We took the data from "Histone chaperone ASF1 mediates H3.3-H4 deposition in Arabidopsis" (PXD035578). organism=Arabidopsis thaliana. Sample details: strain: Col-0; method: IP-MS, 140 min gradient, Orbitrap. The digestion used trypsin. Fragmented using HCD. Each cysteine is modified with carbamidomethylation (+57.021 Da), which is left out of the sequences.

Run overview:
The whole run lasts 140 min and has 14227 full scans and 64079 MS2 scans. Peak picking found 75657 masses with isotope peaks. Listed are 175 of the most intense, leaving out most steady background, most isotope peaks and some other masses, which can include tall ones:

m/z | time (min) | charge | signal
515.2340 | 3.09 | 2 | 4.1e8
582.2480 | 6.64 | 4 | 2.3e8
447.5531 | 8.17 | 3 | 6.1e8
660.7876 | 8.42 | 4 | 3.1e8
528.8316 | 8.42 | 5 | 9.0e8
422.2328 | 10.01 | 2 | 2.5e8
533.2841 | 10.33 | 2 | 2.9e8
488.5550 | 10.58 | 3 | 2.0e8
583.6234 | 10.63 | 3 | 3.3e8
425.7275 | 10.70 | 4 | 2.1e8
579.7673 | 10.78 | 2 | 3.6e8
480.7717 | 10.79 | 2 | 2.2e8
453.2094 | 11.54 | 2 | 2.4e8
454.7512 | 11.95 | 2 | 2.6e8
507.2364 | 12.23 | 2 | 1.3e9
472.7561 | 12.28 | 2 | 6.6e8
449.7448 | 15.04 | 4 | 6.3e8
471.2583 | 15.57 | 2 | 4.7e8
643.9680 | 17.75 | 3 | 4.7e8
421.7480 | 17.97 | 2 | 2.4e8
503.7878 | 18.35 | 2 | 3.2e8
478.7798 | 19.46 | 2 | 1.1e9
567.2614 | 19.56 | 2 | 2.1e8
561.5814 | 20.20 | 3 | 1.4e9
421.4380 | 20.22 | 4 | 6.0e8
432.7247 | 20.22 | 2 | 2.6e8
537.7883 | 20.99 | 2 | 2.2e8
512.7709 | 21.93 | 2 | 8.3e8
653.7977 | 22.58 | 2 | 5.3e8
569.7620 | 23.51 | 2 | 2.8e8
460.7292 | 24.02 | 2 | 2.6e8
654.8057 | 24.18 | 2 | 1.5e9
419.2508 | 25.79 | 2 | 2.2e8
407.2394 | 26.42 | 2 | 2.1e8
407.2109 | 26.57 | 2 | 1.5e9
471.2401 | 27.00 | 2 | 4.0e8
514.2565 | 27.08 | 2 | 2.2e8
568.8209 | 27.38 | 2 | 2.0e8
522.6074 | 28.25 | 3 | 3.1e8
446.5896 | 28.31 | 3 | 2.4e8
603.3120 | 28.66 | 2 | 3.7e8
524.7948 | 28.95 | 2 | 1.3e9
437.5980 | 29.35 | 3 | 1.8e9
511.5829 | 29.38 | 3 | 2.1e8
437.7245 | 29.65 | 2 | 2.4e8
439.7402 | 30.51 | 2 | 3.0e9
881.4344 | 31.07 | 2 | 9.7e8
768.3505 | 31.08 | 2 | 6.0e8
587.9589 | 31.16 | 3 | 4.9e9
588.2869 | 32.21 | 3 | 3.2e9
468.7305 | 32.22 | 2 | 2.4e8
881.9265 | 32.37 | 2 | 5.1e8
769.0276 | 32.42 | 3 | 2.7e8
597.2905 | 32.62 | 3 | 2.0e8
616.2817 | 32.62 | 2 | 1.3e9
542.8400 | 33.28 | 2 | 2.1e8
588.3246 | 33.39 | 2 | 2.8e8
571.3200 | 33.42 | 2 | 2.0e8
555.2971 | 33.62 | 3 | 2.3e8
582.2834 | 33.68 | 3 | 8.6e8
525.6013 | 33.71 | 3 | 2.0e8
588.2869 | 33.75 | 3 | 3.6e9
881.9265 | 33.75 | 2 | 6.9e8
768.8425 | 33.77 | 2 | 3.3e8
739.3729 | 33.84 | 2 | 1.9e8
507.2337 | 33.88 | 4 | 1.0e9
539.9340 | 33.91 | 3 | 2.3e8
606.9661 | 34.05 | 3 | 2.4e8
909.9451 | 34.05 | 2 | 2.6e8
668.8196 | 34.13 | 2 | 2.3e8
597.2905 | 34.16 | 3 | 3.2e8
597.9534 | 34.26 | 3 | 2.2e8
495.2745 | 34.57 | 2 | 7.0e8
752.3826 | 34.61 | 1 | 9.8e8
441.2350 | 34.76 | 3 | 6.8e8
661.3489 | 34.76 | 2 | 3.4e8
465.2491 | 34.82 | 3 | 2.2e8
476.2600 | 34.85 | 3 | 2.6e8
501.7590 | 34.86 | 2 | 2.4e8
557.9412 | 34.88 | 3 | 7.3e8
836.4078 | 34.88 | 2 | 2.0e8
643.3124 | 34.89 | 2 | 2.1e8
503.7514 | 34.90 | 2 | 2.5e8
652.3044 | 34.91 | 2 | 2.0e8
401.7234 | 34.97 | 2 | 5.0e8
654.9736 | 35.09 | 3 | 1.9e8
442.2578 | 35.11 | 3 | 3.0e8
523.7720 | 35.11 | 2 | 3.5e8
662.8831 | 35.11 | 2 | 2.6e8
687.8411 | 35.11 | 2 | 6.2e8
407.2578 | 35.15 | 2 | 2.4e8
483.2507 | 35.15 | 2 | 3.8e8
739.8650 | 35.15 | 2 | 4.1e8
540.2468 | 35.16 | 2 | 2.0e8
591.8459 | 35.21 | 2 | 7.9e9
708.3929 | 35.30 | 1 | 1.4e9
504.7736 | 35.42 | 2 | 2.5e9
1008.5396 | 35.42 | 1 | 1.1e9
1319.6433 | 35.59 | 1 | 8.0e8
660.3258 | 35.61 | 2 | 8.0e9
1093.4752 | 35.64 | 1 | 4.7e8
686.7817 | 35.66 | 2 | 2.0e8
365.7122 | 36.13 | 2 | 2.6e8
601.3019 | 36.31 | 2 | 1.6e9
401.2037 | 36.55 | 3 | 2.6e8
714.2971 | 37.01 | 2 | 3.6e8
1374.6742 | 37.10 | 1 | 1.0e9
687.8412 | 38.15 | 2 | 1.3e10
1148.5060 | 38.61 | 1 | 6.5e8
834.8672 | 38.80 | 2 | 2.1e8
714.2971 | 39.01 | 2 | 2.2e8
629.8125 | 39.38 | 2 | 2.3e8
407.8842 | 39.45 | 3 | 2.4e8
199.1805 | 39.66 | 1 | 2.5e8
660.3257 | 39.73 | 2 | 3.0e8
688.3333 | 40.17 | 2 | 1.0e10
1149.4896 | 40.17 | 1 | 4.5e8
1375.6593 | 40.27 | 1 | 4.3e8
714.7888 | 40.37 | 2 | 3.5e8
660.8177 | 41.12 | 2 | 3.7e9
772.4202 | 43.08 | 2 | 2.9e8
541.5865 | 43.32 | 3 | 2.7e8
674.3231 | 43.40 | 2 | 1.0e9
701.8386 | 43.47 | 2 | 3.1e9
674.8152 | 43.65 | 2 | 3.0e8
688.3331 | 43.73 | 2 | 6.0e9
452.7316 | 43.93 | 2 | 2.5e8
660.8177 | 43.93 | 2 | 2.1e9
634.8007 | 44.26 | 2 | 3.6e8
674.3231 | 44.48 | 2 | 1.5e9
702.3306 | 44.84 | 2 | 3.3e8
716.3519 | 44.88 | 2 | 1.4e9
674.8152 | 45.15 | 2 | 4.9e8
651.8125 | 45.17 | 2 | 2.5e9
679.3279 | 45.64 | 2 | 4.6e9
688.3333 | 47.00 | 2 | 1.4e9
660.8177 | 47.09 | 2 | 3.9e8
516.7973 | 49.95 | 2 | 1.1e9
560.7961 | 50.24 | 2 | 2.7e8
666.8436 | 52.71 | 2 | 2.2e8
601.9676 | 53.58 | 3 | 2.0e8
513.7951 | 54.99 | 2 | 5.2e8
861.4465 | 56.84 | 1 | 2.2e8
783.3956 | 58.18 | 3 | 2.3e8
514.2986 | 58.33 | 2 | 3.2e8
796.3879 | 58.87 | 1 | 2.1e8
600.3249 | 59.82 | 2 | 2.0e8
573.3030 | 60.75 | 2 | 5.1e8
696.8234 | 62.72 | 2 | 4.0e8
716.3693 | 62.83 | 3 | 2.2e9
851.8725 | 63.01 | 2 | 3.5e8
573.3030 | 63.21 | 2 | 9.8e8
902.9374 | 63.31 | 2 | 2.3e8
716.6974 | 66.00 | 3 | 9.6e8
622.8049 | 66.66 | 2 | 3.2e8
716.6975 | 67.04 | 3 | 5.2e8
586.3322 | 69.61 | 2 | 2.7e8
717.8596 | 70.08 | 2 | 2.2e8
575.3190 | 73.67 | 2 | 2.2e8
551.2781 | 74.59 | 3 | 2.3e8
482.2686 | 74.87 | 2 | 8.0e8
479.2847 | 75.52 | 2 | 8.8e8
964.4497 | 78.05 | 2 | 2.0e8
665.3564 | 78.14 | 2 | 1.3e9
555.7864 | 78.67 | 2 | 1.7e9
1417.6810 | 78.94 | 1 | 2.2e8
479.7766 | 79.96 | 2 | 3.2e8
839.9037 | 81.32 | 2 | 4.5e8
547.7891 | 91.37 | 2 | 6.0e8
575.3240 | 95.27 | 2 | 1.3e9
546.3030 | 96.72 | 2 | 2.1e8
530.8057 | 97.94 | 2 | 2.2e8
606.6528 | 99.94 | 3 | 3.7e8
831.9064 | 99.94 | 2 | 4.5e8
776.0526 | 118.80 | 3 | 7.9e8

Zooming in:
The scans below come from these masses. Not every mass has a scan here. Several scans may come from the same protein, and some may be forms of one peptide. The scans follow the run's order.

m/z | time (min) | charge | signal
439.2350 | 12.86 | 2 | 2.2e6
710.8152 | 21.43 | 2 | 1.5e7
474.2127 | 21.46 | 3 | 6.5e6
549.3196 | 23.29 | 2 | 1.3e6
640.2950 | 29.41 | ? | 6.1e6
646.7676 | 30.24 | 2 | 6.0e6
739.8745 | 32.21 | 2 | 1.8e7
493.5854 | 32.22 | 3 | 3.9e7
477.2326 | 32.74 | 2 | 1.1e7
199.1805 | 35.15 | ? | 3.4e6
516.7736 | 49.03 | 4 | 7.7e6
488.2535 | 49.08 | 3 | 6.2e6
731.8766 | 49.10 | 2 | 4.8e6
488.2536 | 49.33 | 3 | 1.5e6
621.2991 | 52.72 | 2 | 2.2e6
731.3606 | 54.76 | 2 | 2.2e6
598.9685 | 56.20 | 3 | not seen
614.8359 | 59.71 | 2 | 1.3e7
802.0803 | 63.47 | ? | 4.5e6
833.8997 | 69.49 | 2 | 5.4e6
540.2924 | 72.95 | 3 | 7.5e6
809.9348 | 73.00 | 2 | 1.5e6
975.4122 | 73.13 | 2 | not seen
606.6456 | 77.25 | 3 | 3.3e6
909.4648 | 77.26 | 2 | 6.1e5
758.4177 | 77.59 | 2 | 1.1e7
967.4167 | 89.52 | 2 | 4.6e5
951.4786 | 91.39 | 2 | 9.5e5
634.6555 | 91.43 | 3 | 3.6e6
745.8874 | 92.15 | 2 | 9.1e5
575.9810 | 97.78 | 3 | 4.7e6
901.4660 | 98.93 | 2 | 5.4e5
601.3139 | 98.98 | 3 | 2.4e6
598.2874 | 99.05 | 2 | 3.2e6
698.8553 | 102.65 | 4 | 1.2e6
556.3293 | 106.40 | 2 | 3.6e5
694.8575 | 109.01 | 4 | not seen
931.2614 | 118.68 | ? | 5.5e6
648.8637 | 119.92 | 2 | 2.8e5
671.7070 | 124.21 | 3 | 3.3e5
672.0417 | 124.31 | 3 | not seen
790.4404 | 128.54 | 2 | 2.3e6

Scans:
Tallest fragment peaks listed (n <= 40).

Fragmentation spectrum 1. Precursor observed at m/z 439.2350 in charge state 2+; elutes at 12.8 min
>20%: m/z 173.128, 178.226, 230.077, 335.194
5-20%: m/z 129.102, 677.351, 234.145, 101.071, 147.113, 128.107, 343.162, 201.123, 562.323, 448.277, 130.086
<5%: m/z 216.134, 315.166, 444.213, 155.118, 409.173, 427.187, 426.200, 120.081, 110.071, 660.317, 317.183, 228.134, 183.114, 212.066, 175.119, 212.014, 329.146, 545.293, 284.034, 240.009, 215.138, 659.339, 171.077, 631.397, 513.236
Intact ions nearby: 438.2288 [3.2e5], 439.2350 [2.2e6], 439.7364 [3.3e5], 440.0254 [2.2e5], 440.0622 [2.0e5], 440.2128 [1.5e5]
Putative peptide: TVDNLTSK
Match confidence: 0.99
Close rivals: none
Source protein: U3 small nucleolar RNA-associated protein 18 homolog (At5g14050, Q9FMU5)
Fragment annotation: a2 173.128, internal DN 230.077, y3 335.194, y1-18 129.102, y6 677.351, y2 234.145, y1 147.113, internal DNL 343.162, b2 201.123, y5 562.323, y4 448.277, y1-17 130.086, y2-18 216.134, internal DNLT 444.213, y6-17 660.317, y3-18 317.183, internal NL 228.134, b2-18 183.114, internal VDN 329.146, y5-17 545.293, internal LT 215.138, y6-18 659.339

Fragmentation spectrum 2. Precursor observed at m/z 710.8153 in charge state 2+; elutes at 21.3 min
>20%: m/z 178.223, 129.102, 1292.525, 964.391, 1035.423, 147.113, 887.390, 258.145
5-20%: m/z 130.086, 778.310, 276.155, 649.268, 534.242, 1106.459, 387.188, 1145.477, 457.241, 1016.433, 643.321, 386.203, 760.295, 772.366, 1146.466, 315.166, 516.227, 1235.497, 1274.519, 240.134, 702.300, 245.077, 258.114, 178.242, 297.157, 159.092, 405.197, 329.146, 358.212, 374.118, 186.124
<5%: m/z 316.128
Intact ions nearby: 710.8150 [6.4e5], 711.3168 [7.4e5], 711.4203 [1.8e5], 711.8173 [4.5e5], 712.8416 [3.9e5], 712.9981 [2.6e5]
Putative peptide: KGEAAWEDEEEK
Match confidence: 0.99
Close rivals: none
Source protein: U3 small nucleolar RNA-associated protein 18 homolog (At5g14050, Q9FMU5)
Fragment annotation: y1-18 129.102, y11 1292.525, y7 964.391, y8 1035.423, y1 147.113, b8 887.390, y2-18 258.145, y1-17 130.086, y6 778.310, y2 276.155, y5 649.268, y4 534.242, y9 1106.459, y3-18 387.188, b10 1145.477, b5 457.241, b9 1016.433, b6 643.321, b4 386.203, y6-18 760.295, b7 772.366, b3 315.166, y4-18 516.227, y10 1235.497, b11 1274.519, precursor-17^2+ 702.300, internal ED 245.077, b3-18 297.157, imm. W 159.092, y3 405.197, internal GEAA 329.146, internal EDE 374.118, b2 186.124, internal WE 316.128

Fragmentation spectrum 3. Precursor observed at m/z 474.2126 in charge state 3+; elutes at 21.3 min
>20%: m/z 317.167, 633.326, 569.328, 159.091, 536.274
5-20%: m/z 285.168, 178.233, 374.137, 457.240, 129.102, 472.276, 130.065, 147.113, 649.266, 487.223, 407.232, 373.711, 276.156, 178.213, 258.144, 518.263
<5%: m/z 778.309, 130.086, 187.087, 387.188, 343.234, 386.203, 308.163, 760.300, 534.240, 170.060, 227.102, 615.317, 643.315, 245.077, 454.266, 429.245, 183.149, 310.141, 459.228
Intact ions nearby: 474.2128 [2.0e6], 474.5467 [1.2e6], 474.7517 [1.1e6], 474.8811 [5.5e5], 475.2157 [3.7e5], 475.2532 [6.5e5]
Same neutral mass as scan 2, at another charge and at about the same time. The peaks in common include scan 2's b4, b5, b6, y1, y2, y4, y5 and y6.
Putative peptide: KGEAAWEDEEEK
Match confidence: 0.99
Close rivals: none
Source protein: U3 small nucleolar RNA-associated protein 18 homolog (At5g14050, Q9FMU5)
Fragment annotation: imm. W 159.091, b5 457.240, y1-18 129.102, y1 147.113, y5 649.266, y2 276.156, y2-18 258.144, y6 778.309, y1-17 130.086, y3-18 387.188, b4 386.203, y6-18 760.300, y4 534.240, b6 643.315, a5 429.245

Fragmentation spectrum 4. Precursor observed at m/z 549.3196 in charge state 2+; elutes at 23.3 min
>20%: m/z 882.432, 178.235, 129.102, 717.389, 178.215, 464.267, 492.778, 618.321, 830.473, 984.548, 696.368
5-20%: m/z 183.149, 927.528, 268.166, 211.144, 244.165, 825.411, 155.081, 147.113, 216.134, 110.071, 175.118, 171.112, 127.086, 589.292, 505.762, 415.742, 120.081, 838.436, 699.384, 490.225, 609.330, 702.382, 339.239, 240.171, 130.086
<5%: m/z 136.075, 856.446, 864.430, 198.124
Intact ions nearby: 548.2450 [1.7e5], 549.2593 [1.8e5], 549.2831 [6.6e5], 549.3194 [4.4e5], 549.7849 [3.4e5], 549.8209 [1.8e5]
Putative peptide: IGPLVGREEK
Match confidence: 0.98
Close rivals: none
Source protein: U3 small nucleolar RNA-associated protein 18 homolog (At5g14050, Q9FMU5)
Fragment annotation: y1-18 129.102, y6 717.389, y8^2+ 464.267, y9^2+ 492.778, y5 618.321, y7 830.473, y9 984.548, y8 927.528, b3 268.166, y1 147.113, b2 171.112, y7^2+ 415.742, y6-18 699.384, a3 240.171, y1-17 130.086

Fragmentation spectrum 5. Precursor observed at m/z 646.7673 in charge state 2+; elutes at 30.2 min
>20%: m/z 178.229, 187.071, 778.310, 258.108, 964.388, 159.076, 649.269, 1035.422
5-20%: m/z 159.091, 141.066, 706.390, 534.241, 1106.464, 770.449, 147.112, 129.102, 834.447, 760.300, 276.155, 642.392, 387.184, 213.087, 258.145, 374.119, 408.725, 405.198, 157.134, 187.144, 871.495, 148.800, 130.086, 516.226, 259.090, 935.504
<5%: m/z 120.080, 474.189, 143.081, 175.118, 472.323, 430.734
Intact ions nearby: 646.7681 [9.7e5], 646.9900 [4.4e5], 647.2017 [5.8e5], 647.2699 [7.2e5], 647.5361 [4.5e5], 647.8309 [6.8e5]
Compared with scan 3, the neutral mass is about 128.10 Da lighter. The peaks in common include scan 3's y1, y2, y4, y5 and y6. Shifted by that mass: that scan's b4 to 258.108 (b3 here).
Putative peptide: GEAAWEDEEEK
Match confidence: 0.99
Close rivals: none
Source protein: U3 small nucleolar RNA-associated protein 18 homolog (At5g14050, Q9FMU5)
Fragment annotation: b2 187.071, y6 778.310, b3 258.108, y7 964.388, a2 159.076, y5 649.269, y8 1035.422, imm. W 159.091, y4 534.241, y9 1106.464, y1 147.112, y1-18 129.102, y6-18 760.300, y2 276.155, y3-18 387.184, y2-18 258.145, internal EDE 374.119, y3 405.198, y1-17 130.086, y4-18 516.226, internal EE 259.090, y7-17^2+ 474.189, internal AA 143.081

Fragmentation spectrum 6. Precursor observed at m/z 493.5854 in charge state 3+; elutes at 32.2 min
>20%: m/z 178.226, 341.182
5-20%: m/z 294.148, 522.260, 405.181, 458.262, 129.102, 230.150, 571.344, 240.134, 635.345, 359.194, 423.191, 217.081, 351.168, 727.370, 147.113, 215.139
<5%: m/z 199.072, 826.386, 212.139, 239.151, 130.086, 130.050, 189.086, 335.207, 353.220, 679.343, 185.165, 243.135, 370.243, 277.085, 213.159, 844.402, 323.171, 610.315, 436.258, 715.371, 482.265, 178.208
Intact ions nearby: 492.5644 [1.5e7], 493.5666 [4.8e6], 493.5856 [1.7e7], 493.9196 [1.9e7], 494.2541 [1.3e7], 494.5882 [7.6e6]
Putative peptide: QKLEESELVEM[Oxidation]K
Match confidence: 0.99
Close rivals: none
Source protein: U3 small nucleolar RNA-associated protein 18 homolog (At5g14050, Q9FMU5)
Fragment annotation: y2 294.148, y4 522.260, y3-18 405.181, y4-64 458.262, y1-18 129.102, y2-64 230.150, y5-64 571.344, b2-17 240.134, y5 635.345, y3-64 359.194, y3 423.191, y1 147.113, b2-18 239.151, y1-17 130.086, b3-17 353.220, b3 370.243, b7 844.402, b5-18 610.315, b4-17 482.265

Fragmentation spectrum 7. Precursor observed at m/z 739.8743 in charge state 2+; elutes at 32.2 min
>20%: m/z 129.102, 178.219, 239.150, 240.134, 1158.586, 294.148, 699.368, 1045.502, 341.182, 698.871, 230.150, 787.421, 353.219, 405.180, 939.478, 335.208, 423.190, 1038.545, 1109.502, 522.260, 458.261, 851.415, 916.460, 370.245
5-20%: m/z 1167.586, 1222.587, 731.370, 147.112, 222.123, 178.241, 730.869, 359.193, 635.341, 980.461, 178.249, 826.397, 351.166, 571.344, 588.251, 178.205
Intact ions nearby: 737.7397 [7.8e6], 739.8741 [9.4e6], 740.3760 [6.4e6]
Same neutral mass as scan 6, in a different charge state and at about the same time. Recurring here: scan 6's b3, y1, y2, y3, y4 and y5.
Putative peptide: QKLEESELVEM[Oxidation]K
Match confidence: 0.99
Close rivals: none
Source protein: U3 small nucleolar RNA-associated protein 18 homolog (At5g14050, Q9FMU5)
Fragment annotation: y1-18 129.102, b2-18 239.150, b2-17 240.134, y10-64 1158.586, y2 294.148, y9-64 1045.502, y2-64 230.150, y7-64 787.421, b3-17 353.219, y3-18 405.180, b8-18 939.478, y3 423.190, b9-18 1038.545, y9 1109.502, y4 522.260, y4-64 458.261, y7 851.415, y8-64 916.460, b3 370.245, b10-18 1167.586, y10 1222.587, precursor-18^2+ isotope 731.370, y1 147.112, precursor-18^2+ 730.869, y3-64 359.193, y5 635.341, y8 980.461, b7-18 826.397, y5-64 571.344

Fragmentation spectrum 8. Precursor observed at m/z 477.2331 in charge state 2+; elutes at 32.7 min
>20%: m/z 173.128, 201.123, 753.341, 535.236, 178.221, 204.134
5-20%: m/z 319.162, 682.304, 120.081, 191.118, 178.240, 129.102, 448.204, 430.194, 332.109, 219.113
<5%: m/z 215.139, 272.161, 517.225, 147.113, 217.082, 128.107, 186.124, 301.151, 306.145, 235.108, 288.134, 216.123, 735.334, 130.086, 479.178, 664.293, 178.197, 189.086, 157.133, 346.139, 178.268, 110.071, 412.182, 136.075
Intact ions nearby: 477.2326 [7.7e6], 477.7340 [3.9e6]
Putative peptide: SLAFSEDGK
Match confidence: 0.99
Close rivals: none
Source protein: U3 small nucleolar RNA-associated protein 18 homolog (At5g14050, Q9FMU5)
Fragment annotation: a2 173.128, b2 201.123, y7 753.341, y5 535.236, y2 204.134, y3 319.162, y6 682.304, imm. F 120.081, internal AF-28 191.118, y1-18 129.102, y4 448.204, y4-18 430.194, internal SED 332.109, internal AF 219.113, b3 272.161, y5-18 517.225, y1 147.113, internal SE 217.082, y2-18 186.124, y3-18 301.151, internal AFS 306.145, internal FS 235.108, internal AFS-18 288.134, y7-18 735.334, y1-17 130.086, internal FSED 479.178, y6-18 664.293, internal SE-28 189.086

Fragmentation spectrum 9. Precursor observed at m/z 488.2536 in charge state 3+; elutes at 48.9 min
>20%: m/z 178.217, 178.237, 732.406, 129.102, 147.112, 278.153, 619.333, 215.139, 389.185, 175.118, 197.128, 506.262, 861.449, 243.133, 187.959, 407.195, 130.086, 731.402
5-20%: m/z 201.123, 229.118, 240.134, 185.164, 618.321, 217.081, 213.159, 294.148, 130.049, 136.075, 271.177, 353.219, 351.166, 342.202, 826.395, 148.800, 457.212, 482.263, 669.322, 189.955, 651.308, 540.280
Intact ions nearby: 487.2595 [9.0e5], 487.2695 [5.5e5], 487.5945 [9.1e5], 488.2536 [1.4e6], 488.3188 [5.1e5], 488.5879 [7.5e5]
Against scan 7, the neutral mass is about 16.00 Da lighter. The peaks in common include scan 7's y1. Shifted by that mass: that scan's y2 to 278.153, y3 to 407.195, y4 to 506.262.
Putative peptide: QKLEESELVEMK
Match confidence: 0.90
Close rivals: none
Source protein: U3 small nucleolar RNA-associated protein 18 homolog (At5g14050, Q9FMU5)
Fragment annotation: y1-18 129.102, y1 147.112, y2 278.153, y3-18 389.185, y4 506.262, y3 407.195, y1-17 130.086, b2-17 240.134, b3-17 353.219, internal ELV 342.202, b7-18 826.395, b4-17 482.263

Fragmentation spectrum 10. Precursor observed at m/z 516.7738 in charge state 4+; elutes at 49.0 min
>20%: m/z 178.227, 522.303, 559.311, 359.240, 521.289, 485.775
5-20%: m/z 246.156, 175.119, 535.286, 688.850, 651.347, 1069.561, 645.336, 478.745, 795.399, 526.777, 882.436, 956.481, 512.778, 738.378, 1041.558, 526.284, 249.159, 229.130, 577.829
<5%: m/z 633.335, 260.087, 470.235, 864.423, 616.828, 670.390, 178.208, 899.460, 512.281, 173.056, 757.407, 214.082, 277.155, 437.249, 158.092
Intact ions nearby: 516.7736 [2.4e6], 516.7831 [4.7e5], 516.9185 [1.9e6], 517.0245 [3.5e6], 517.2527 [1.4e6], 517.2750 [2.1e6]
Putative peptide: LRKEENEGLISGSEYIAR
Match confidence: 0.99
Close rivals: none
Source protein: U3 small nucleolar RNA-associated protein 18 homolog (At5g14050, Q9FMU5)
Fragment annotation: y4 522.303, y3 359.240, y2 246.156, y1 175.119, b9^2+ 535.286, y5 651.347, b9 1069.561, b8^2+ 478.745, y7 795.399, b9-17^2+ 526.777, y8 882.436, b8 956.481, y6 738.378, b9-18^2+ 526.284, internal YI-28 249.159, y2-17 229.130, y5-18 633.335, b8-17^2+ 470.235, y8-18 864.423, b7 899.460, internal YI 277.155, y1-17 158.092

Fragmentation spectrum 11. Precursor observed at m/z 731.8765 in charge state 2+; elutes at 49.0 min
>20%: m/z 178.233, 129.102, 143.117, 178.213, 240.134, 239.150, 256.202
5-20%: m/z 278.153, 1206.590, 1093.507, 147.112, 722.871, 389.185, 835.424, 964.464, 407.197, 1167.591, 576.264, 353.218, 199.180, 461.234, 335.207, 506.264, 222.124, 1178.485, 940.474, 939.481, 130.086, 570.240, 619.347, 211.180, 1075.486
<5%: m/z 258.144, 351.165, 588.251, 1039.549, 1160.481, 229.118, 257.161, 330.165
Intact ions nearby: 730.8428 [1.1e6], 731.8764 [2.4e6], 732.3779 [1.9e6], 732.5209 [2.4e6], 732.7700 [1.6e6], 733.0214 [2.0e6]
Same neutral mass as scan 9, at another charge and at about the same time. Recurring here: that scan's y1, y2, y3 and y4.
Putative peptide: QKLEESELVEMK
Match confidence: 0.99
Close rivals: none
Source protein: U3 small nucleolar RNA-associated protein 18 homolog (At5g14050, Q9FMU5)
Fragment annotation: y1-18 129.102, b2-17 240.134, b2-18 239.150, y2 278.153, y10 1206.590, y9 1093.507, y1 147.112, precursor-18^2+ 722.871, y3-18 389.185, y7 835.424, y8 964.464, y3 407.197, b10-18 1167.591, b3-17 353.218, y4 506.264, b8-18 939.481, y1-17 130.086, y5 619.347, internal VE 229.118, b2 257.161, internal SEL 330.165

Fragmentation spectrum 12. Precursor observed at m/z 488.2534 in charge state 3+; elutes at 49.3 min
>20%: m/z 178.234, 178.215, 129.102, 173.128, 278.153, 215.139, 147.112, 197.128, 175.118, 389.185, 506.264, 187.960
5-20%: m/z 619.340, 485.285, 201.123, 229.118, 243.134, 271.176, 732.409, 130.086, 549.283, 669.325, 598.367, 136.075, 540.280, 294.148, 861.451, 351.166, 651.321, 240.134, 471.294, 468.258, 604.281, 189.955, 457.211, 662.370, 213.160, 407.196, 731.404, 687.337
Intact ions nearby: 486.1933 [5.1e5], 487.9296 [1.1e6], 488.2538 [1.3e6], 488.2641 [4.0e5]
Same neutral mass as scan 11, in a different charge state and at about the same time. The peaks in common include that scan's y1, y2, y3 and y4.
Putative peptide: QKLEESELVEMK
Match confidence: 0.90
Close rivals: none
Source protein: U3 small nucleolar RNA-associated protein 18 homolog (At5g14050, Q9FMU5)
Fragment annotation: y1-18 129.102, y2 278.153, y1 147.112, y3-18 389.185, y4 506.264, y1-17 130.086, b2-17 240.134, y3 407.196

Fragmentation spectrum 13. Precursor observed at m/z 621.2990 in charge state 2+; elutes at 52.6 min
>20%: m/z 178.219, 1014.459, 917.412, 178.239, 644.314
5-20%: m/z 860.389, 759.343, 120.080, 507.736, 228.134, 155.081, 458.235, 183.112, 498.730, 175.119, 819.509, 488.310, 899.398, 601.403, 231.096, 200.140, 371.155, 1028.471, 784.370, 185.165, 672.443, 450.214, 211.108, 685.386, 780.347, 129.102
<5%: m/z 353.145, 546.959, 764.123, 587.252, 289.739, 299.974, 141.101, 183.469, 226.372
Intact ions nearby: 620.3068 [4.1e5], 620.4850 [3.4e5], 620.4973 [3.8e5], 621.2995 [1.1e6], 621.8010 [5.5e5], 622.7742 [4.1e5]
Putative peptide: LNPGTDWARPD
Match confidence: 0.99
Close rivals: none
Source protein: U3 small nucleolar RNA-associated protein 18 homolog (At5g14050, Q9FMU5)
Fragment annotation: y9 1014.459, y8 917.412, y5 644.314, y7 860.389, y6 759.343, y9^2+ 507.736, b2 228.134, internal PG 155.081, y4 458.235, y9-18^2+ 498.730, y8-18 899.398, y2 231.096, a2 200.140, internal PGTD 371.155, b7 784.370, b2-17 211.108

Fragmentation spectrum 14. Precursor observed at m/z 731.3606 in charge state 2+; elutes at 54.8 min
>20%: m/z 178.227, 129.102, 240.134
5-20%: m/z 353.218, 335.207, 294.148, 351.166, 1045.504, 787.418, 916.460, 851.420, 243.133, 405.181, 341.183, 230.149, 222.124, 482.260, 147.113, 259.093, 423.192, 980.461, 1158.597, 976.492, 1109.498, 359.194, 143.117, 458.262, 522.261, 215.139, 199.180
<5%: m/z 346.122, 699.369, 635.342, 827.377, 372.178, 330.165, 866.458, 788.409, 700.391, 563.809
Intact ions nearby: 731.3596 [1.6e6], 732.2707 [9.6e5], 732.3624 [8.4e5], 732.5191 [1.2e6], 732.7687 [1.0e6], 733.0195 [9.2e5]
Against scan 7, this peptide measures about 17.03 Da lighter. Recurring here: that scan's y1, y2, y3, y4, y5, y7, y8 and y9. Moved by the same mass: scan 7's b3 to 353.218.
Putative peptide: [Gln->pyro-Glu]-QKLEESELVEM[Oxidation]K
Match confidence: 0.99
Close rivals: none
Source protein: U3 small nucleolar RNA-associated protein 18 homolog (At5g14050, Q9FMU5)
Fragment annotation: y1-18 129.102, b2 240.134, b3 353.218, b3-18 335.207, y2 294.148, y9-64 1045.504, y7-64 787.418, y8-64 916.460, y7 851.420, y3-18 405.181, y2-64 230.149, b2-18 222.124, b4 482.260, y1 147.113, y3 423.192, y8 980.461, y9 1109.498, y3-64 359.194, y4-64 458.262, y4 522.261, internal EES 346.122, y5 635.342, b7 827.377, internal LEE 372.178, internal SEL 330.165, y6-64 700.391

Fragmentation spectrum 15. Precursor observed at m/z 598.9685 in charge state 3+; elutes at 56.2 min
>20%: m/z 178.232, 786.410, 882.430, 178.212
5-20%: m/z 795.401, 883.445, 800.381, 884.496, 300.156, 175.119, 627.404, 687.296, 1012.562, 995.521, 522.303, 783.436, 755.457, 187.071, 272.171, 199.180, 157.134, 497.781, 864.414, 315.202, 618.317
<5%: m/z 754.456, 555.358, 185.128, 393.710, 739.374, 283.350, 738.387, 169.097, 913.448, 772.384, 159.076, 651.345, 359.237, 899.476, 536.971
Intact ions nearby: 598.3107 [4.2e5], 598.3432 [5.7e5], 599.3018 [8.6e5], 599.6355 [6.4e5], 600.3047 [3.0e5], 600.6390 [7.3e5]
Against scan 10, this peptide measures about 269.18 Da lighter. The peaks in common include that scan's y1, y3, y4, y5, y6, y7 and y8. Shifted by that mass: scan 10's b8 to 687.296 (b6 here), b9 to 800.381 (b7 here).
Putative peptide: KEENEGLISGSEYIAR
Match confidence: 0.99
Close rivals: none
Source protein: U3 small nucleolar RNA-associated protein 18 homolog (At5g14050, Q9FMU5)
Fragment annotation: y8 882.430, y7 795.401, b7 800.381, internal EGL 300.156, y1 175.119, b6 687.296, y9 995.521, y4 522.303, y8-18 864.414, y6 738.387, b8 913.448, a7 772.384, y5 651.345, y3 359.237

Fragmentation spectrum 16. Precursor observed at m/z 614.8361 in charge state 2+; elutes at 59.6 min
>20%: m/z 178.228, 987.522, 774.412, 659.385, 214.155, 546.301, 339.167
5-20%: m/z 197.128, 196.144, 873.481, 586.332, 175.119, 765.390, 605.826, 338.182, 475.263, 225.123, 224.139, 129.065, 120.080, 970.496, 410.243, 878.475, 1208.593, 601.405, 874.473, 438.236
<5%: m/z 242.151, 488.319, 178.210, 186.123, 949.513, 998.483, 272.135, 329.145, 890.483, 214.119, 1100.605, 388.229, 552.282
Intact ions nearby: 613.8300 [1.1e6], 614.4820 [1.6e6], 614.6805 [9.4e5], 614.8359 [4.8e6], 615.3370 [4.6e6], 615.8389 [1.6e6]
Putative peptide: QINVDIASVNR
Match confidence: 0.99
Close rivals: none
Source protein: U3 small nucleolar RNA-associated protein 18 homolog (At5g14050, Q9FMU5)
Fragment annotation: y9 987.522, y7 774.412, y6 659.385, a2 214.155, y5 546.301, b3-17 339.167, y8 873.481, y1 175.119, precursor-18^2+ 605.826, b3-18 338.182, y4 475.263, b2-17 225.123, b2-18 224.139, y9-17 970.496, b4-17 438.236, b2 242.151, internal NV-28 186.123, y2-17 272.135, internal NVD 329.145, internal NV 214.119, y10 1100.605, y3 388.229, b5-18 552.282

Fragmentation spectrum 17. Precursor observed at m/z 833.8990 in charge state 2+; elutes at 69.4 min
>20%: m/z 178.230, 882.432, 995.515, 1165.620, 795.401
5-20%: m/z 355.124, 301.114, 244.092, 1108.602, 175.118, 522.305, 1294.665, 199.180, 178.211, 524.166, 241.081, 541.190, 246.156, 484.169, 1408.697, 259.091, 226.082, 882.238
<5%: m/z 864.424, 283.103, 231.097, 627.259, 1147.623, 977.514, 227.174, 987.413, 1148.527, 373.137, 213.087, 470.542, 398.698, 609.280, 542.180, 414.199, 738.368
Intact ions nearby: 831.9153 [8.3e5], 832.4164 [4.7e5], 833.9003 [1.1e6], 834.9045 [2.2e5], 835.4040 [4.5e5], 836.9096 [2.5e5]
Relative to scan 15, this peptide measures about 128.10 Da lighter. Shared peaks include that scan's y1, y4, y7, y8 and y9.
Putative peptide: EENEGLISGSEYIAR
Match confidence: 0.99
Close rivals: none
Source protein: U3 small nucleolar RNA-associated protein 18 homolog (At5g14050, Q9FMU5)
Fragment annotation: y8 882.432, y9 995.515, y11 1165.620, y7 795.401, b3-18 355.124, internal NEG 301.114, internal EN 244.092, y10 1108.602, y1 175.118, y4 522.305, y12 1294.665, internal LI-28 199.180, b2-18 241.081, b5-18 541.190, y2 246.156, b4-18 484.169, y13 1408.697, b2 259.091, internal EN-18 226.082, y8-18 864.424, internal NEG-18 283.103, a2 231.097, y11-18 1147.623, y9-18 977.514, internal LI 227.174, b3 373.137, b5-17 542.180, internal NEGL 414.199

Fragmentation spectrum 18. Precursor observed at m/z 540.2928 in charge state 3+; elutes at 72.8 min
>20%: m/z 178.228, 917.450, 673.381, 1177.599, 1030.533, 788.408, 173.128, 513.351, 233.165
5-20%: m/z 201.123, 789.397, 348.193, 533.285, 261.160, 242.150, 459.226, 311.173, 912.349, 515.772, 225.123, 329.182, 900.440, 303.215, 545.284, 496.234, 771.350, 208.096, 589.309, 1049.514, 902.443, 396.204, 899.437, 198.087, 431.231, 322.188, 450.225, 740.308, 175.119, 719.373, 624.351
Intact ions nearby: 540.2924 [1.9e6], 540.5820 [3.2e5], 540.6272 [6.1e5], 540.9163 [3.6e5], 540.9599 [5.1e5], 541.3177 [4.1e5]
Putative peptide: IQSIFLEDCPIRK
Match confidence: 0.99
Close rivals: none
Source protein: U3 small nucleolar RNA-associated protein 18 homolog (At5g14050, Q9FMU5)
Fragment annotation: y7 917.450, y5 673.381, y9 1177.599, y8 1030.533, y6 788.408, internal SI-28 173.128, y4 513.351, internal IF-28 233.165, internal SI 201.123, internal SIF 348.193, internal IF 261.160, b2 242.150, y7^2+ 459.226, b3-18 311.173, y8^2+ 515.772, b2-17 225.123, b3 329.182, y2 303.215, y9^2+ 589.309, y7-18 899.437, y7-18^2+ 450.225

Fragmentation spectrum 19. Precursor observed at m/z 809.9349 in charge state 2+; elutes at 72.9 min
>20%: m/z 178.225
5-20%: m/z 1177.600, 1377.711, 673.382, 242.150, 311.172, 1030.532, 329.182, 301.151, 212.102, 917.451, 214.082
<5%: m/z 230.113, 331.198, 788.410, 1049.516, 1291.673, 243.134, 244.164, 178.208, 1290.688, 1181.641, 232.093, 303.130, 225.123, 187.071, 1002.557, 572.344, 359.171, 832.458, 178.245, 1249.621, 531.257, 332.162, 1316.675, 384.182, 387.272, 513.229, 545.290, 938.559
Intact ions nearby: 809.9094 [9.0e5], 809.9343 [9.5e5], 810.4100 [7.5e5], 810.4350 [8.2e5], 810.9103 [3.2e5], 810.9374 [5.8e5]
The same neutral mass as scan 18, in a different charge state and at about the same time. Recurring here: scan 18's b2, b3, y5, y6, y7, y8 and y9.
Putative peptide: IQSIFLEDCPIRK
Match confidence: 0.99
Close rivals: none
Source protein: U3 small nucleolar RNA-associated protein 18 homolog (At5g14050, Q9FMU5)
Fragment annotation: y9 1177.600, y11 1377.711, y5 673.382, b2 242.150, b3-18 311.172, y8 1030.532, b3 329.182, y7 917.451, y6 788.410, y10 1290.688, b2-17 225.123

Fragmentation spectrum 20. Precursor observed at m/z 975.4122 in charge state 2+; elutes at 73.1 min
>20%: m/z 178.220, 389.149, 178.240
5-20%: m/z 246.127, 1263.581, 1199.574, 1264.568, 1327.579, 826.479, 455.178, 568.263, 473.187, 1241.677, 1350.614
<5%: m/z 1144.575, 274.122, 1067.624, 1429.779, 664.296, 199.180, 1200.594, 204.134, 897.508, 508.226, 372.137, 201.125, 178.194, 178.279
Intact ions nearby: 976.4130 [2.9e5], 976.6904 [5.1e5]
Putative peptide: CLDFSPGSGFM[Oxidation]AM[Oxidation]GNAAGK
Match confidence: 0.85
Close rivals: none
Source protein: U3 small nucleolar RNA-associated protein 18 homolog (At5g14050, Q9FMU5)
Fragment annotation: b3 389.149, a2 246.127, y14-64 1263.581, y14 1327.579, y15-64 1350.614, b2 274.122, y2 204.134

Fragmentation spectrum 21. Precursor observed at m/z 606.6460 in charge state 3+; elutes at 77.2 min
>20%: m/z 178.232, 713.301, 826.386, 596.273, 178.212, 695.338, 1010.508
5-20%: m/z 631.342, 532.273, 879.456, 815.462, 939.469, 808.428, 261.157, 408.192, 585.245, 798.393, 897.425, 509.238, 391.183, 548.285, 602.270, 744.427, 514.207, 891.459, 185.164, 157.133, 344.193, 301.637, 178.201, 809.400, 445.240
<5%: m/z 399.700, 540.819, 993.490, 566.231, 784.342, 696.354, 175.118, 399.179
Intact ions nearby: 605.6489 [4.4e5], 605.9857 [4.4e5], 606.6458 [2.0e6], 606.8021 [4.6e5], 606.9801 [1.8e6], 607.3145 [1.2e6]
Putative peptide: FNHDAQILAIVSTM[Oxidation]NK
Match confidence: 0.99
Close rivals: none
Source protein: U3 small nucleolar RNA-associated protein 18 homolog (At5g14050, Q9FMU5)
Fragment annotation: b6 713.301, b7 826.386, y5 596.273, y6 695.338, b9 1010.508, y6-64 631.342, y5-64 532.273, y8 879.456, y8-64 815.462, b8 939.469, y7 808.428, y2 261.157, y3 408.192, b5 585.245, a7 798.393, y4 509.238, y7-64 744.427, b4 514.207, y3-64 344.193, y4-64 445.240, b9-17 993.490, b3 399.179

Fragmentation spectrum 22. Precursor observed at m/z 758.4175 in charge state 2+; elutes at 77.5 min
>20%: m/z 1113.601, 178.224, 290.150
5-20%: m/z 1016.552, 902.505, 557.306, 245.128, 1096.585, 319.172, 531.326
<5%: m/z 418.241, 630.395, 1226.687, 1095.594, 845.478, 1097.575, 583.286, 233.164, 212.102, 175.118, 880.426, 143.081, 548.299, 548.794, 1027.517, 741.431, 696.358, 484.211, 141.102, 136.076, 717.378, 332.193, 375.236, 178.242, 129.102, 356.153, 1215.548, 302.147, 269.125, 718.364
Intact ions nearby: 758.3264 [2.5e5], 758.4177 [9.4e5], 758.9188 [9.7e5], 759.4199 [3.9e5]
Putative peptide: AAFLPNGSQVIVSGR
Match confidence: 0.99
Close rivals: none
Source protein: U3 small nucleolar RNA-associated protein 18 homolog (At5g14050, Q9FMU5)
Fragment annotation: y11 1113.601, b3 290.150, y10 1016.552, y9 902.505, y11^2+ 557.306, y11-17 1096.585, y3 319.172, y5 531.326, y4 418.241, y6 630.395, y12 1226.687, y11-18 1095.594, y8 845.478, internal PNGSQV 583.286, internal PN 212.102, y1 175.118, b2 143.081, y11-18^2+ 548.299, y11-17^2+ 548.794, y7-17 741.431, internal PNGS 356.153, y3-17 302.147, internal PNG 269.125

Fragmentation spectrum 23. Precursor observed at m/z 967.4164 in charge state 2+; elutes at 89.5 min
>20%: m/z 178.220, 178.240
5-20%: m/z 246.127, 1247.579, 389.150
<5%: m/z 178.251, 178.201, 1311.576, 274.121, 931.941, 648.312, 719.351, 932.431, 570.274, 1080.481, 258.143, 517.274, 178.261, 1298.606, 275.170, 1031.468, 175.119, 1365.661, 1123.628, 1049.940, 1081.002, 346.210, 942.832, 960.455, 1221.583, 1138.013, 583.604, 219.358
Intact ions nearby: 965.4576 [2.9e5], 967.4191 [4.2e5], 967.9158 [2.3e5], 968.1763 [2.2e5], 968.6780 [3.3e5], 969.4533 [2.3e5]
Against scan 20, this peptide measures about 15.99 Da lighter. Shared peaks include that scan's b2 and b3. Moved by the same mass: scan 20's y14 to 1311.576.
Putative peptide: CLDFSPGSGFM[Oxidation]AMGNAAGK
Match confidence: 0.90
Close rivals: none
Source protein: U3 small nucleolar RNA-associated protein 18 homolog (At5g14050, Q9FMU5)
Fragment annotation: a2 246.127, y14-64 1247.579, b3 389.150, y14 1311.576, b2 274.121, y7 648.312, y8 719.351, y3-17 258.143, y6 517.274, y3 275.170, y4 346.210

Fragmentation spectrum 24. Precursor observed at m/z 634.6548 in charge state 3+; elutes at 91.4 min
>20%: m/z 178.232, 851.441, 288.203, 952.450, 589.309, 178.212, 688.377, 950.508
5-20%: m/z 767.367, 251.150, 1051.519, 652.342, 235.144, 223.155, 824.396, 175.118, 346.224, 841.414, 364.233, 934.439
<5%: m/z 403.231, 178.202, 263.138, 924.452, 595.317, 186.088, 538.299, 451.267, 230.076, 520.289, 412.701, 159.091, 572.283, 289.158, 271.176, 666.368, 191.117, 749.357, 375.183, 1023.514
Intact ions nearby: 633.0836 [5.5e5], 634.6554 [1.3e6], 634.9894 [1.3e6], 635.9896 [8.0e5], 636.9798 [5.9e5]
Putative peptide: HLLSSGGDGQVYVWDLR
Match confidence: 0.99
Close rivals: none
Source protein: U3 small nucleolar RNA-associated protein 18 homolog (At5g14050, Q9FMU5)
Fragment annotation: y6 851.441, y2 288.203, b10 952.450, y4 589.309, y5 688.377, y7 950.508, b8 767.367, b2 251.150, b11 1051.519, b7 652.342, internal VY-28 235.144, a2 223.155, b9 824.396, y1 175.118, b3-18 346.224, b3 364.233, b10-18 934.439, y3 403.231, internal VY 263.138, a10 924.452, b6 595.317, internal GQ 186.088, b5 538.299, b4 451.267, internal GGD 230.076, b5-18 520.289, b9^2+ 412.701, imm. W 159.091, y4-17 572.283, b6-18^2+ 289.158, y2-17 271.176, b8-18 749.357, b8-18^2+ 375.183

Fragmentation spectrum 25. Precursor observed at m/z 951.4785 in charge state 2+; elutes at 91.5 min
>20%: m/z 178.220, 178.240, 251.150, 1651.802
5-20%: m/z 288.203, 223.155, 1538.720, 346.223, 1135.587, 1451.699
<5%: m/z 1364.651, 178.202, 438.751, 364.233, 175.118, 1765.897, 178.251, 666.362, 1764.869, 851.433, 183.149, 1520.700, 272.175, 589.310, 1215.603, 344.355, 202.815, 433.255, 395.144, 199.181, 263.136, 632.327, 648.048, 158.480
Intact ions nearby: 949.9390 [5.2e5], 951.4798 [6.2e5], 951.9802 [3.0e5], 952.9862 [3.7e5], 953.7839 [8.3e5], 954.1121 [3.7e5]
The same neutral mass as scan 24, in a different charge state and at about the same time. Recurring here: that scan's b2, b3, y1, y2, y4 and y6.
Putative peptide: HLLSSGGDGQVYVWDLR
Match confidence: 0.99
Close rivals: none
Source protein: U3 small nucleolar RNA-associated protein 18 homolog (At5g14050, Q9FMU5)
Fragment annotation: b2 251.150, y15 1651.802, y2 288.203, a2 223.155, y14 1538.720, b3-18 346.223, y9 1135.587, y13 1451.699, y12 1364.651, b3 364.233, y1 175.118, y6 851.433, y14-18 1520.700, y4 589.310, b4-18 433.255, internal VY 263.136

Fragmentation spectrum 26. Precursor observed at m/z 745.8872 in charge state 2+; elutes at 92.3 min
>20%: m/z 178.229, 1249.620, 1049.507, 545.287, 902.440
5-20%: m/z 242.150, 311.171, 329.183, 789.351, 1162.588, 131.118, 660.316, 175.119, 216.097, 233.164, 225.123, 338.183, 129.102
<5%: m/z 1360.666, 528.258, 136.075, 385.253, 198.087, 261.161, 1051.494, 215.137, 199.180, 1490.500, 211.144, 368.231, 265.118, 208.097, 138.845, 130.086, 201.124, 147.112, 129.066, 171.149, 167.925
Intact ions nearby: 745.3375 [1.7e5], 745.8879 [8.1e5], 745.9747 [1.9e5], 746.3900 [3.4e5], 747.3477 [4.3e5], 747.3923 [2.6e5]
Relative to scan 19, the neutral mass is about 128.10 Da lighter. The peaks in common include scan 19's b2 and b3. Shifted by that mass: scan 19's y5 to 545.287 (y4 here), y6 to 660.316 (y5 here), y7 to 789.351 (y6 here), y8 to 902.440 (y7 here), y9 to 1049.507 (y8 here).
Putative peptide: IQSIFLEDCPIR
Match confidence: 0.99
Close rivals: none
Source protein: U3 small nucleolar RNA-associated protein 18 homolog (At5g14050, Q9FMU5)
Fragment annotation: y10 1249.620, y8 1049.507, y4 545.287, y7 902.440, b2 242.150, b3-18 311.171, b3 329.183, y6 789.351, y9 1162.588, y5 660.316, y1 175.119, internal QS 216.097, internal IF-28 233.164, b2-17 225.123, y11-17 1360.666, y4-17 528.258, y3 385.253, internal QS-18 198.087, internal IF 261.161, internal PI 211.144, y3-17 368.231, internal SI 201.124

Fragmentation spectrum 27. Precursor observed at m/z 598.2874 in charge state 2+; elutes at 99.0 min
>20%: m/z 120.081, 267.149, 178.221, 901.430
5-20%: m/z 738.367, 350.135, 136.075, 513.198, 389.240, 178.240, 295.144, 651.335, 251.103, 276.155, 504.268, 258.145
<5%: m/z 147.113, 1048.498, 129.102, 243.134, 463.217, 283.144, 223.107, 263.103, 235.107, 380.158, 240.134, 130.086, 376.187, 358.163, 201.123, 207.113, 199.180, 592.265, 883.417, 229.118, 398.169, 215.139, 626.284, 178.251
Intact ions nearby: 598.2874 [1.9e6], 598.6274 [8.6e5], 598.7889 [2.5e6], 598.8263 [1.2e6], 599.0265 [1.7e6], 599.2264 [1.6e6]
Putative peptide: FFYSFDLEK
Match confidence: 0.99
Close rivals: none
Source protein: U3 small nucleolar RNA-associated protein 18 homolog (At5g14050, Q9FMU5)
Fragment annotation: imm. F 120.081, a2 267.149, y7 901.430, y6 738.367, internal SFD 350.135, imm. Y 136.075, internal YSFD 513.198, y3 389.240, b2 295.144, y5 651.335, internal YS 251.103, y2 276.155, y4 504.268, y2-18 258.145, y1 147.113, y8 1048.498, y1-18 129.102, internal LE 243.134, internal SFDL 463.217, internal YS-28 223.107, internal FD 263.103, internal SF 235.107, internal FYS-18 380.158, y1-17 130.086, internal FDL 376.187, internal DLE 358.163, internal DL-28 201.123, internal SF-28 207.113, y7-18 883.417, internal DL 229.118, internal FYS 398.169, internal LE-28 215.139

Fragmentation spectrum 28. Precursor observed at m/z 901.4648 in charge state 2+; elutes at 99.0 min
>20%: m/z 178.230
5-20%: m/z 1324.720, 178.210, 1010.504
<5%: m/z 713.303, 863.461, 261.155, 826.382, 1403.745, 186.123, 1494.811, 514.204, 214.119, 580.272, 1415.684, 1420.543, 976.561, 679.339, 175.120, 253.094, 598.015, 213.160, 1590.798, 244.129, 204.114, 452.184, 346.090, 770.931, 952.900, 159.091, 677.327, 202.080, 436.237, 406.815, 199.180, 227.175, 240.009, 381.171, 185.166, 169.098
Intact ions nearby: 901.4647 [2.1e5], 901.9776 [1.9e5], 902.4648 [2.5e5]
Compared with scan 21, the neutral mass is about 16.00 Da lighter. Shared peaks include that scan's b4, b6, b7, b9 and y2. Shifted by that mass: that scan's y5 to 580.272, y6 to 679.339, y8 to 863.461.
Putative peptide: FNHDAQILAIVSTMNK
Match confidence: 0.99
Close rivals: none
Source protein: U3 small nucleolar RNA-associated protein 18 homolog (At5g14050, Q9FMU5)
Fragment annotation: b9 1010.504, b6 713.303, y8 863.461, y2 261.155, b7 826.382, y13 1403.745, b4 514.204, y5 580.272, y9 976.561, y6 679.339, y2-17 244.129, b3-18 381.171

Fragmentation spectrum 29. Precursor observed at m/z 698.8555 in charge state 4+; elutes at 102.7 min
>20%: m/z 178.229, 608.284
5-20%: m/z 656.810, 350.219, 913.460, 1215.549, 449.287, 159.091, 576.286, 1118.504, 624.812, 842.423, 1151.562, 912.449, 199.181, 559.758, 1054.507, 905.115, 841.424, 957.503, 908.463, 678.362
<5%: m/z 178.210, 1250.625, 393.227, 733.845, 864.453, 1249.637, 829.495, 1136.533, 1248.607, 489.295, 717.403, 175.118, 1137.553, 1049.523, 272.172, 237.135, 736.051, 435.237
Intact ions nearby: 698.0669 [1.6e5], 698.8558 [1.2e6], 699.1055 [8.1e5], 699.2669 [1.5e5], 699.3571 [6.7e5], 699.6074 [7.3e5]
Putative peptide: LVHVPSLTVFSNWPPPNSTM[Oxidation]HYPR
Match confidence: 0.90
Close rivals: none
Source protein: U3 small nucleolar RNA-associated protein 18 homolog (At5g14050, Q9FMU5)
Fragment annotation: y10^2+ 608.284, y11^2+ 656.810, b3 350.219, y10 1215.549, b4 449.287, imm. W 159.091, y10-64^2+ 576.286, y9 1118.504, y11-64^2+ 624.812, y10-64 1151.562, y9^2+ 559.758, y9-64 1054.507, b8-18 829.495, y11-64 1248.607, y1 175.118, y2 272.172, y3 435.237

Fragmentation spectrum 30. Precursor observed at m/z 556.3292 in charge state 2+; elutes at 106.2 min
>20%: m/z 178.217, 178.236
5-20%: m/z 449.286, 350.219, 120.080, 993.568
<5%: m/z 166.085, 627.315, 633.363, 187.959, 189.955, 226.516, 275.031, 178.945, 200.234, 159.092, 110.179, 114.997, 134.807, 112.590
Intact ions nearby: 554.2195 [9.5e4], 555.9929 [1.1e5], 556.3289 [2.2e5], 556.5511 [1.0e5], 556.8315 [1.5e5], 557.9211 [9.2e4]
Putative peptide: LVHVPSLTVF
Match confidence: 0.85
Close rivals: none
Source protein: U3 small nucleolar RNA-associated protein 18 homolog (At5g14050, Q9FMU5)
Fragment annotation: b4 449.286, b3 350.219, imm. F 120.080, y1 166.085, b6 633.363

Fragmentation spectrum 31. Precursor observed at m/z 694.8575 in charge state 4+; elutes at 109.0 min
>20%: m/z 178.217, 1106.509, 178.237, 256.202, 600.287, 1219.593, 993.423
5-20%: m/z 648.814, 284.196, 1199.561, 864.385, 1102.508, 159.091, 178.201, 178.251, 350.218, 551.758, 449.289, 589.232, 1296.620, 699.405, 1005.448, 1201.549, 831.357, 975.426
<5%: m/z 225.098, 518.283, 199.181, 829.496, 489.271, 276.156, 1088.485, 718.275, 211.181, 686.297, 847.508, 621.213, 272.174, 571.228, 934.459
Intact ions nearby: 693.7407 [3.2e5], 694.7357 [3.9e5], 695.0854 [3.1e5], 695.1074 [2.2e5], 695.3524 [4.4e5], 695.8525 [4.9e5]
Relative to scan 29, this peptide measures about 15.99 Da lighter. Recurring here: scan 29's b3, b4 and y2. Shifted by that mass, divided by the ion's charge: that scan's y9 to 1102.508, y9^2+ to 551.758, y10 to 1199.561, y10^2+ to 600.287, y11^2+ to 648.814.
Putative peptide: LVHVPSLTVFSNWPPPNSTMHYPR
Match confidence: 0.90
Close rivals: none
Source protein: U3 small nucleolar RNA-associated protein 18 homolog (At5g14050, Q9FMU5)
Fragment annotation: y10^2+ 600.287, y11^2+ 648.814, y10 1199.561, y9 1102.508, imm. W 159.091, b3 350.218, y9^2+ 551.758, b4 449.289, y11 1296.620, y8 1005.448, b8-18 829.496, y5-17 686.297, b8 847.508, y2 272.174

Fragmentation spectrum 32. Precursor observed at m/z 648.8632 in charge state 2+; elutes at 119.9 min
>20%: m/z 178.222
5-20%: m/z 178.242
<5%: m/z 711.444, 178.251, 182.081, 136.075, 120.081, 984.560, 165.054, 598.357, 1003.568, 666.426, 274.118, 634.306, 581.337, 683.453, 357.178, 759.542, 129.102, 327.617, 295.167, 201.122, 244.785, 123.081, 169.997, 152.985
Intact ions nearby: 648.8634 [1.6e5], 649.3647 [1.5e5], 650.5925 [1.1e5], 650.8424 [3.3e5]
Putative peptide: KLENLIFGSLY
Match confidence: 0.90
Close rivals: none
Source protein: U3 small nucleolar RNA-associated protein 18 homolog (At5g14050, Q9FMU5)
Fragment annotation: b6 711.444, y1 182.081, imm. Y 136.075, imm. F 120.081, b9-18 984.560, b5 598.357, b5-17 581.337, y2 295.167

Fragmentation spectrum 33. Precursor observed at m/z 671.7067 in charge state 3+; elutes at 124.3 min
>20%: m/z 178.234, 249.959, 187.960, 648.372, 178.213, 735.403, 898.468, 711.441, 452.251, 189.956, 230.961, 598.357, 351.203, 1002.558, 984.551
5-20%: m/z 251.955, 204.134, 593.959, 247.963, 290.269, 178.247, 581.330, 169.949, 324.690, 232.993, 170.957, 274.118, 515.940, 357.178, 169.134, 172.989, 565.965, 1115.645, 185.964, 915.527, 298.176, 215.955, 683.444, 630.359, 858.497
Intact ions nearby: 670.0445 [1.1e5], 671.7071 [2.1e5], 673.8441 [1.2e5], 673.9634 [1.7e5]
Relative to scan 32, the neutral mass is about 716.39 Da heavier. Shared peaks include that scan's b5 and b6. Shifted by that mass: that scan's y1 to 898.468 (y8 here).
Putative peptide: KLENLIFGSLYSPVTFGK
Match confidence: 0.99
Close rivals: none
Source protein: U3 small nucleolar RNA-associated protein 18 homolog (At5g14050, Q9FMU5)
Fragment annotation: y6 648.372, y7 735.403, y8 898.468, b6 711.441, y4 452.251, b5 598.357, y3 351.203, b9 1002.558, b9-18 984.551, y2 204.134, b5-17 581.330, y6^2+ 324.690, internal LEN 357.178, b10 1115.645, b8 915.527, internal PVT 298.176, a6 683.444, y6-18 630.359

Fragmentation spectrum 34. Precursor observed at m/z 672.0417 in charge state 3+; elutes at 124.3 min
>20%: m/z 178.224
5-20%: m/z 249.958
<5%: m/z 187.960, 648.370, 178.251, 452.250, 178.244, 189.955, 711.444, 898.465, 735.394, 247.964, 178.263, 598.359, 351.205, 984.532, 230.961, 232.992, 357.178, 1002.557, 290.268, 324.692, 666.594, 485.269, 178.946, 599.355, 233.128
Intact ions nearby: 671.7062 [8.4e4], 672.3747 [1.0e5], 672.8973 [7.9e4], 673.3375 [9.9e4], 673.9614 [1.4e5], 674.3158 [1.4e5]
Putative peptide: KLENLIFGSLYSPVTFGK picked at isotope +1
Match confidence: 0.99
Close rivals: none
Source protein: U3 small nucleolar RNA-associated protein 18 homolog (At5g14050, Q9FMU5)
Fragment annotation: y6 648.370, y4 452.250, b6 711.444, y8 898.465, y7 735.394, b5 598.359, y3 351.205, b9-18 984.532, b9 1002.557, y6^2+ 324.692, b4 485.269

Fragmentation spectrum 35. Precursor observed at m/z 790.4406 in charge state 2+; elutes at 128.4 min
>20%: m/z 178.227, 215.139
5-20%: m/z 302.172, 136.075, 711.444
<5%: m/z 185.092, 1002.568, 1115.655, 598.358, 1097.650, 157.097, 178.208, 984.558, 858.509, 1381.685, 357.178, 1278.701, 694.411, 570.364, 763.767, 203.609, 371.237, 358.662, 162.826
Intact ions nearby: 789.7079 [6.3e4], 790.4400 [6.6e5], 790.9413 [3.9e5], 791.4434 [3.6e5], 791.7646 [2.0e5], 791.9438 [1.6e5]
Against scan 33, the neutral mass is about 433.23 Da lighter. Shared peaks include scan 33's b5, b6, b9 and b10. Moved by the same mass: that scan's y6 to 215.139 (y2 here), y7 to 302.172 (y3 here).
Putative peptide: KLENLIFGSLYSPV
Match confidence: 0.99
Close rivals: none
Source protein: U3 small nucleolar RNA-associated protein 18 homolog (At5g14050, Q9FMU5)
Fragment annotation: y2 215.139, y3 302.172, imm. Y 136.075, b6 711.444, internal SP 185.092, b9 1002.568, b10 1115.655, b5 598.358, b10-18 1097.650, internal SP-28 157.097, b9-18 984.558, b7 858.509, internal LEN 357.178, b11 1278.701, b6-17 694.411, a5 570.364

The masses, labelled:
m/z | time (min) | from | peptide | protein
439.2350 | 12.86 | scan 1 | TVDNLTSK | At5g14050
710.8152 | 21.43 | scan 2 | KGEAAWEDEEEK | At5g14050
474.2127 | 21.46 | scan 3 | KGEAAWEDEEEK | At5g14050
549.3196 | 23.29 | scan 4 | IGPLVGREEK | At5g14050
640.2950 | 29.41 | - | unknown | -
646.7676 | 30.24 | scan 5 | GEAAWEDEEEK | At5g14050
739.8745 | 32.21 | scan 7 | QKLEESELVEM[Oxidation]K | At5g14050
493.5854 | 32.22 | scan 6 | QKLEESELVEM[Oxidation]K | At5g14050
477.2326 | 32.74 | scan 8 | SLAFSEDGK | At5g14050
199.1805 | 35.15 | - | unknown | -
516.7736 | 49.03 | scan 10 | LRKEENEGLISGSEYIAR | At5g14050
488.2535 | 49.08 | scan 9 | QKLEESELVEMK | At5g14050
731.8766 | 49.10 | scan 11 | QKLEESELVEMK | At5g14050
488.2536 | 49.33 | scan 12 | QKLEESELVEMK | At5g14050
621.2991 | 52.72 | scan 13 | LNPGTDWARPD | At5g14050
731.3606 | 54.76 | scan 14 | [Gln->pyro-Glu]-QKLEESELVEM[Oxidation]K | At5g14050
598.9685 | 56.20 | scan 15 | KEENEGLISGSEYIAR | At5g14050
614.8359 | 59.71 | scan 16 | QINVDIASVNR | At5g14050
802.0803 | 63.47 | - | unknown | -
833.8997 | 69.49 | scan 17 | EENEGLISGSEYIAR | At5g14050
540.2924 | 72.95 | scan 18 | IQSIFLEDCPIRK | At5g14050
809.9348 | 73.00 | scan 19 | IQSIFLEDCPIRK | At5g14050
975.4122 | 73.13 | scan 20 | CLDFSPGSGFM[Oxidation]AM[Oxidation]GNAAGK | At5g14050
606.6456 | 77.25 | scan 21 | FNHDAQILAIVSTM[Oxidation]NK | At5g14050
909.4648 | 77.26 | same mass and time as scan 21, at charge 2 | FNHDAQILAIVSTM[Oxidation]NK | At5g14050
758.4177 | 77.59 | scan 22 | AAFLPNGSQVIVSGR | At5g14050
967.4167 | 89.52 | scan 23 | CLDFSPGSGFM[Oxidation]AMGNAAGK | At5g14050
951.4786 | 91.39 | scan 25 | HLLSSGGDGQVYVWDLR | At5g14050
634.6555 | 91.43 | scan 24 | HLLSSGGDGQVYVWDLR | At5g14050
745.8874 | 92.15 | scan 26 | IQSIFLEDCPIR | At5g14050
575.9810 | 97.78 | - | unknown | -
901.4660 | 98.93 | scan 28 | FNHDAQILAIVSTMNK | At5g14050
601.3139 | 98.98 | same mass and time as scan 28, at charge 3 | FNHDAQILAIVSTMNK | At5g14050
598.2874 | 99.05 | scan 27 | FFYSFDLEK | At5g14050
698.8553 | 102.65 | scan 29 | LVHVPSLTVFSNWPPPNSTM[Oxidation]HYPR | At5g14050
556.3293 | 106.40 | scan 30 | LVHVPSLTVF | At5g14050
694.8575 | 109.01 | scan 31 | LVHVPSLTVFSNWPPPNSTMHYPR | At5g14050
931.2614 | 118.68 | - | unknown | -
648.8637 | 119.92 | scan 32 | KLENLIFGSLY | At5g14050
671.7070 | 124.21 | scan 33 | KLENLIFGSLYSPVTFGK | At5g14050
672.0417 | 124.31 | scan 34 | KLENLIFGSLYSPVTFGK picked at isotope +1 | At5g14050
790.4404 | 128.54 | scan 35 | KLENLIFGSLYSPV | At5g14050

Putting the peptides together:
- Scans 1, 2, 3, 4, 5, 6, 7, 8, 9, 10, 11, 12, 13, 14, 15, 16, 17, 18, 19, 20, 21, 22, 23, 24, 25, 26, 27, 28, 29, 30, 31, 32, 33, 34 and 35: 23 peptides of U3 small nucleolar RNA-associated protein 18 homolog (At5g14050, Q9FMU5). These scans cover residues 50-79, 125-147, 151-168, 176-186, 281-308, 311-319, 325-334, 379-404, 459-466, 472-487 and 492-534 of its 546 residues.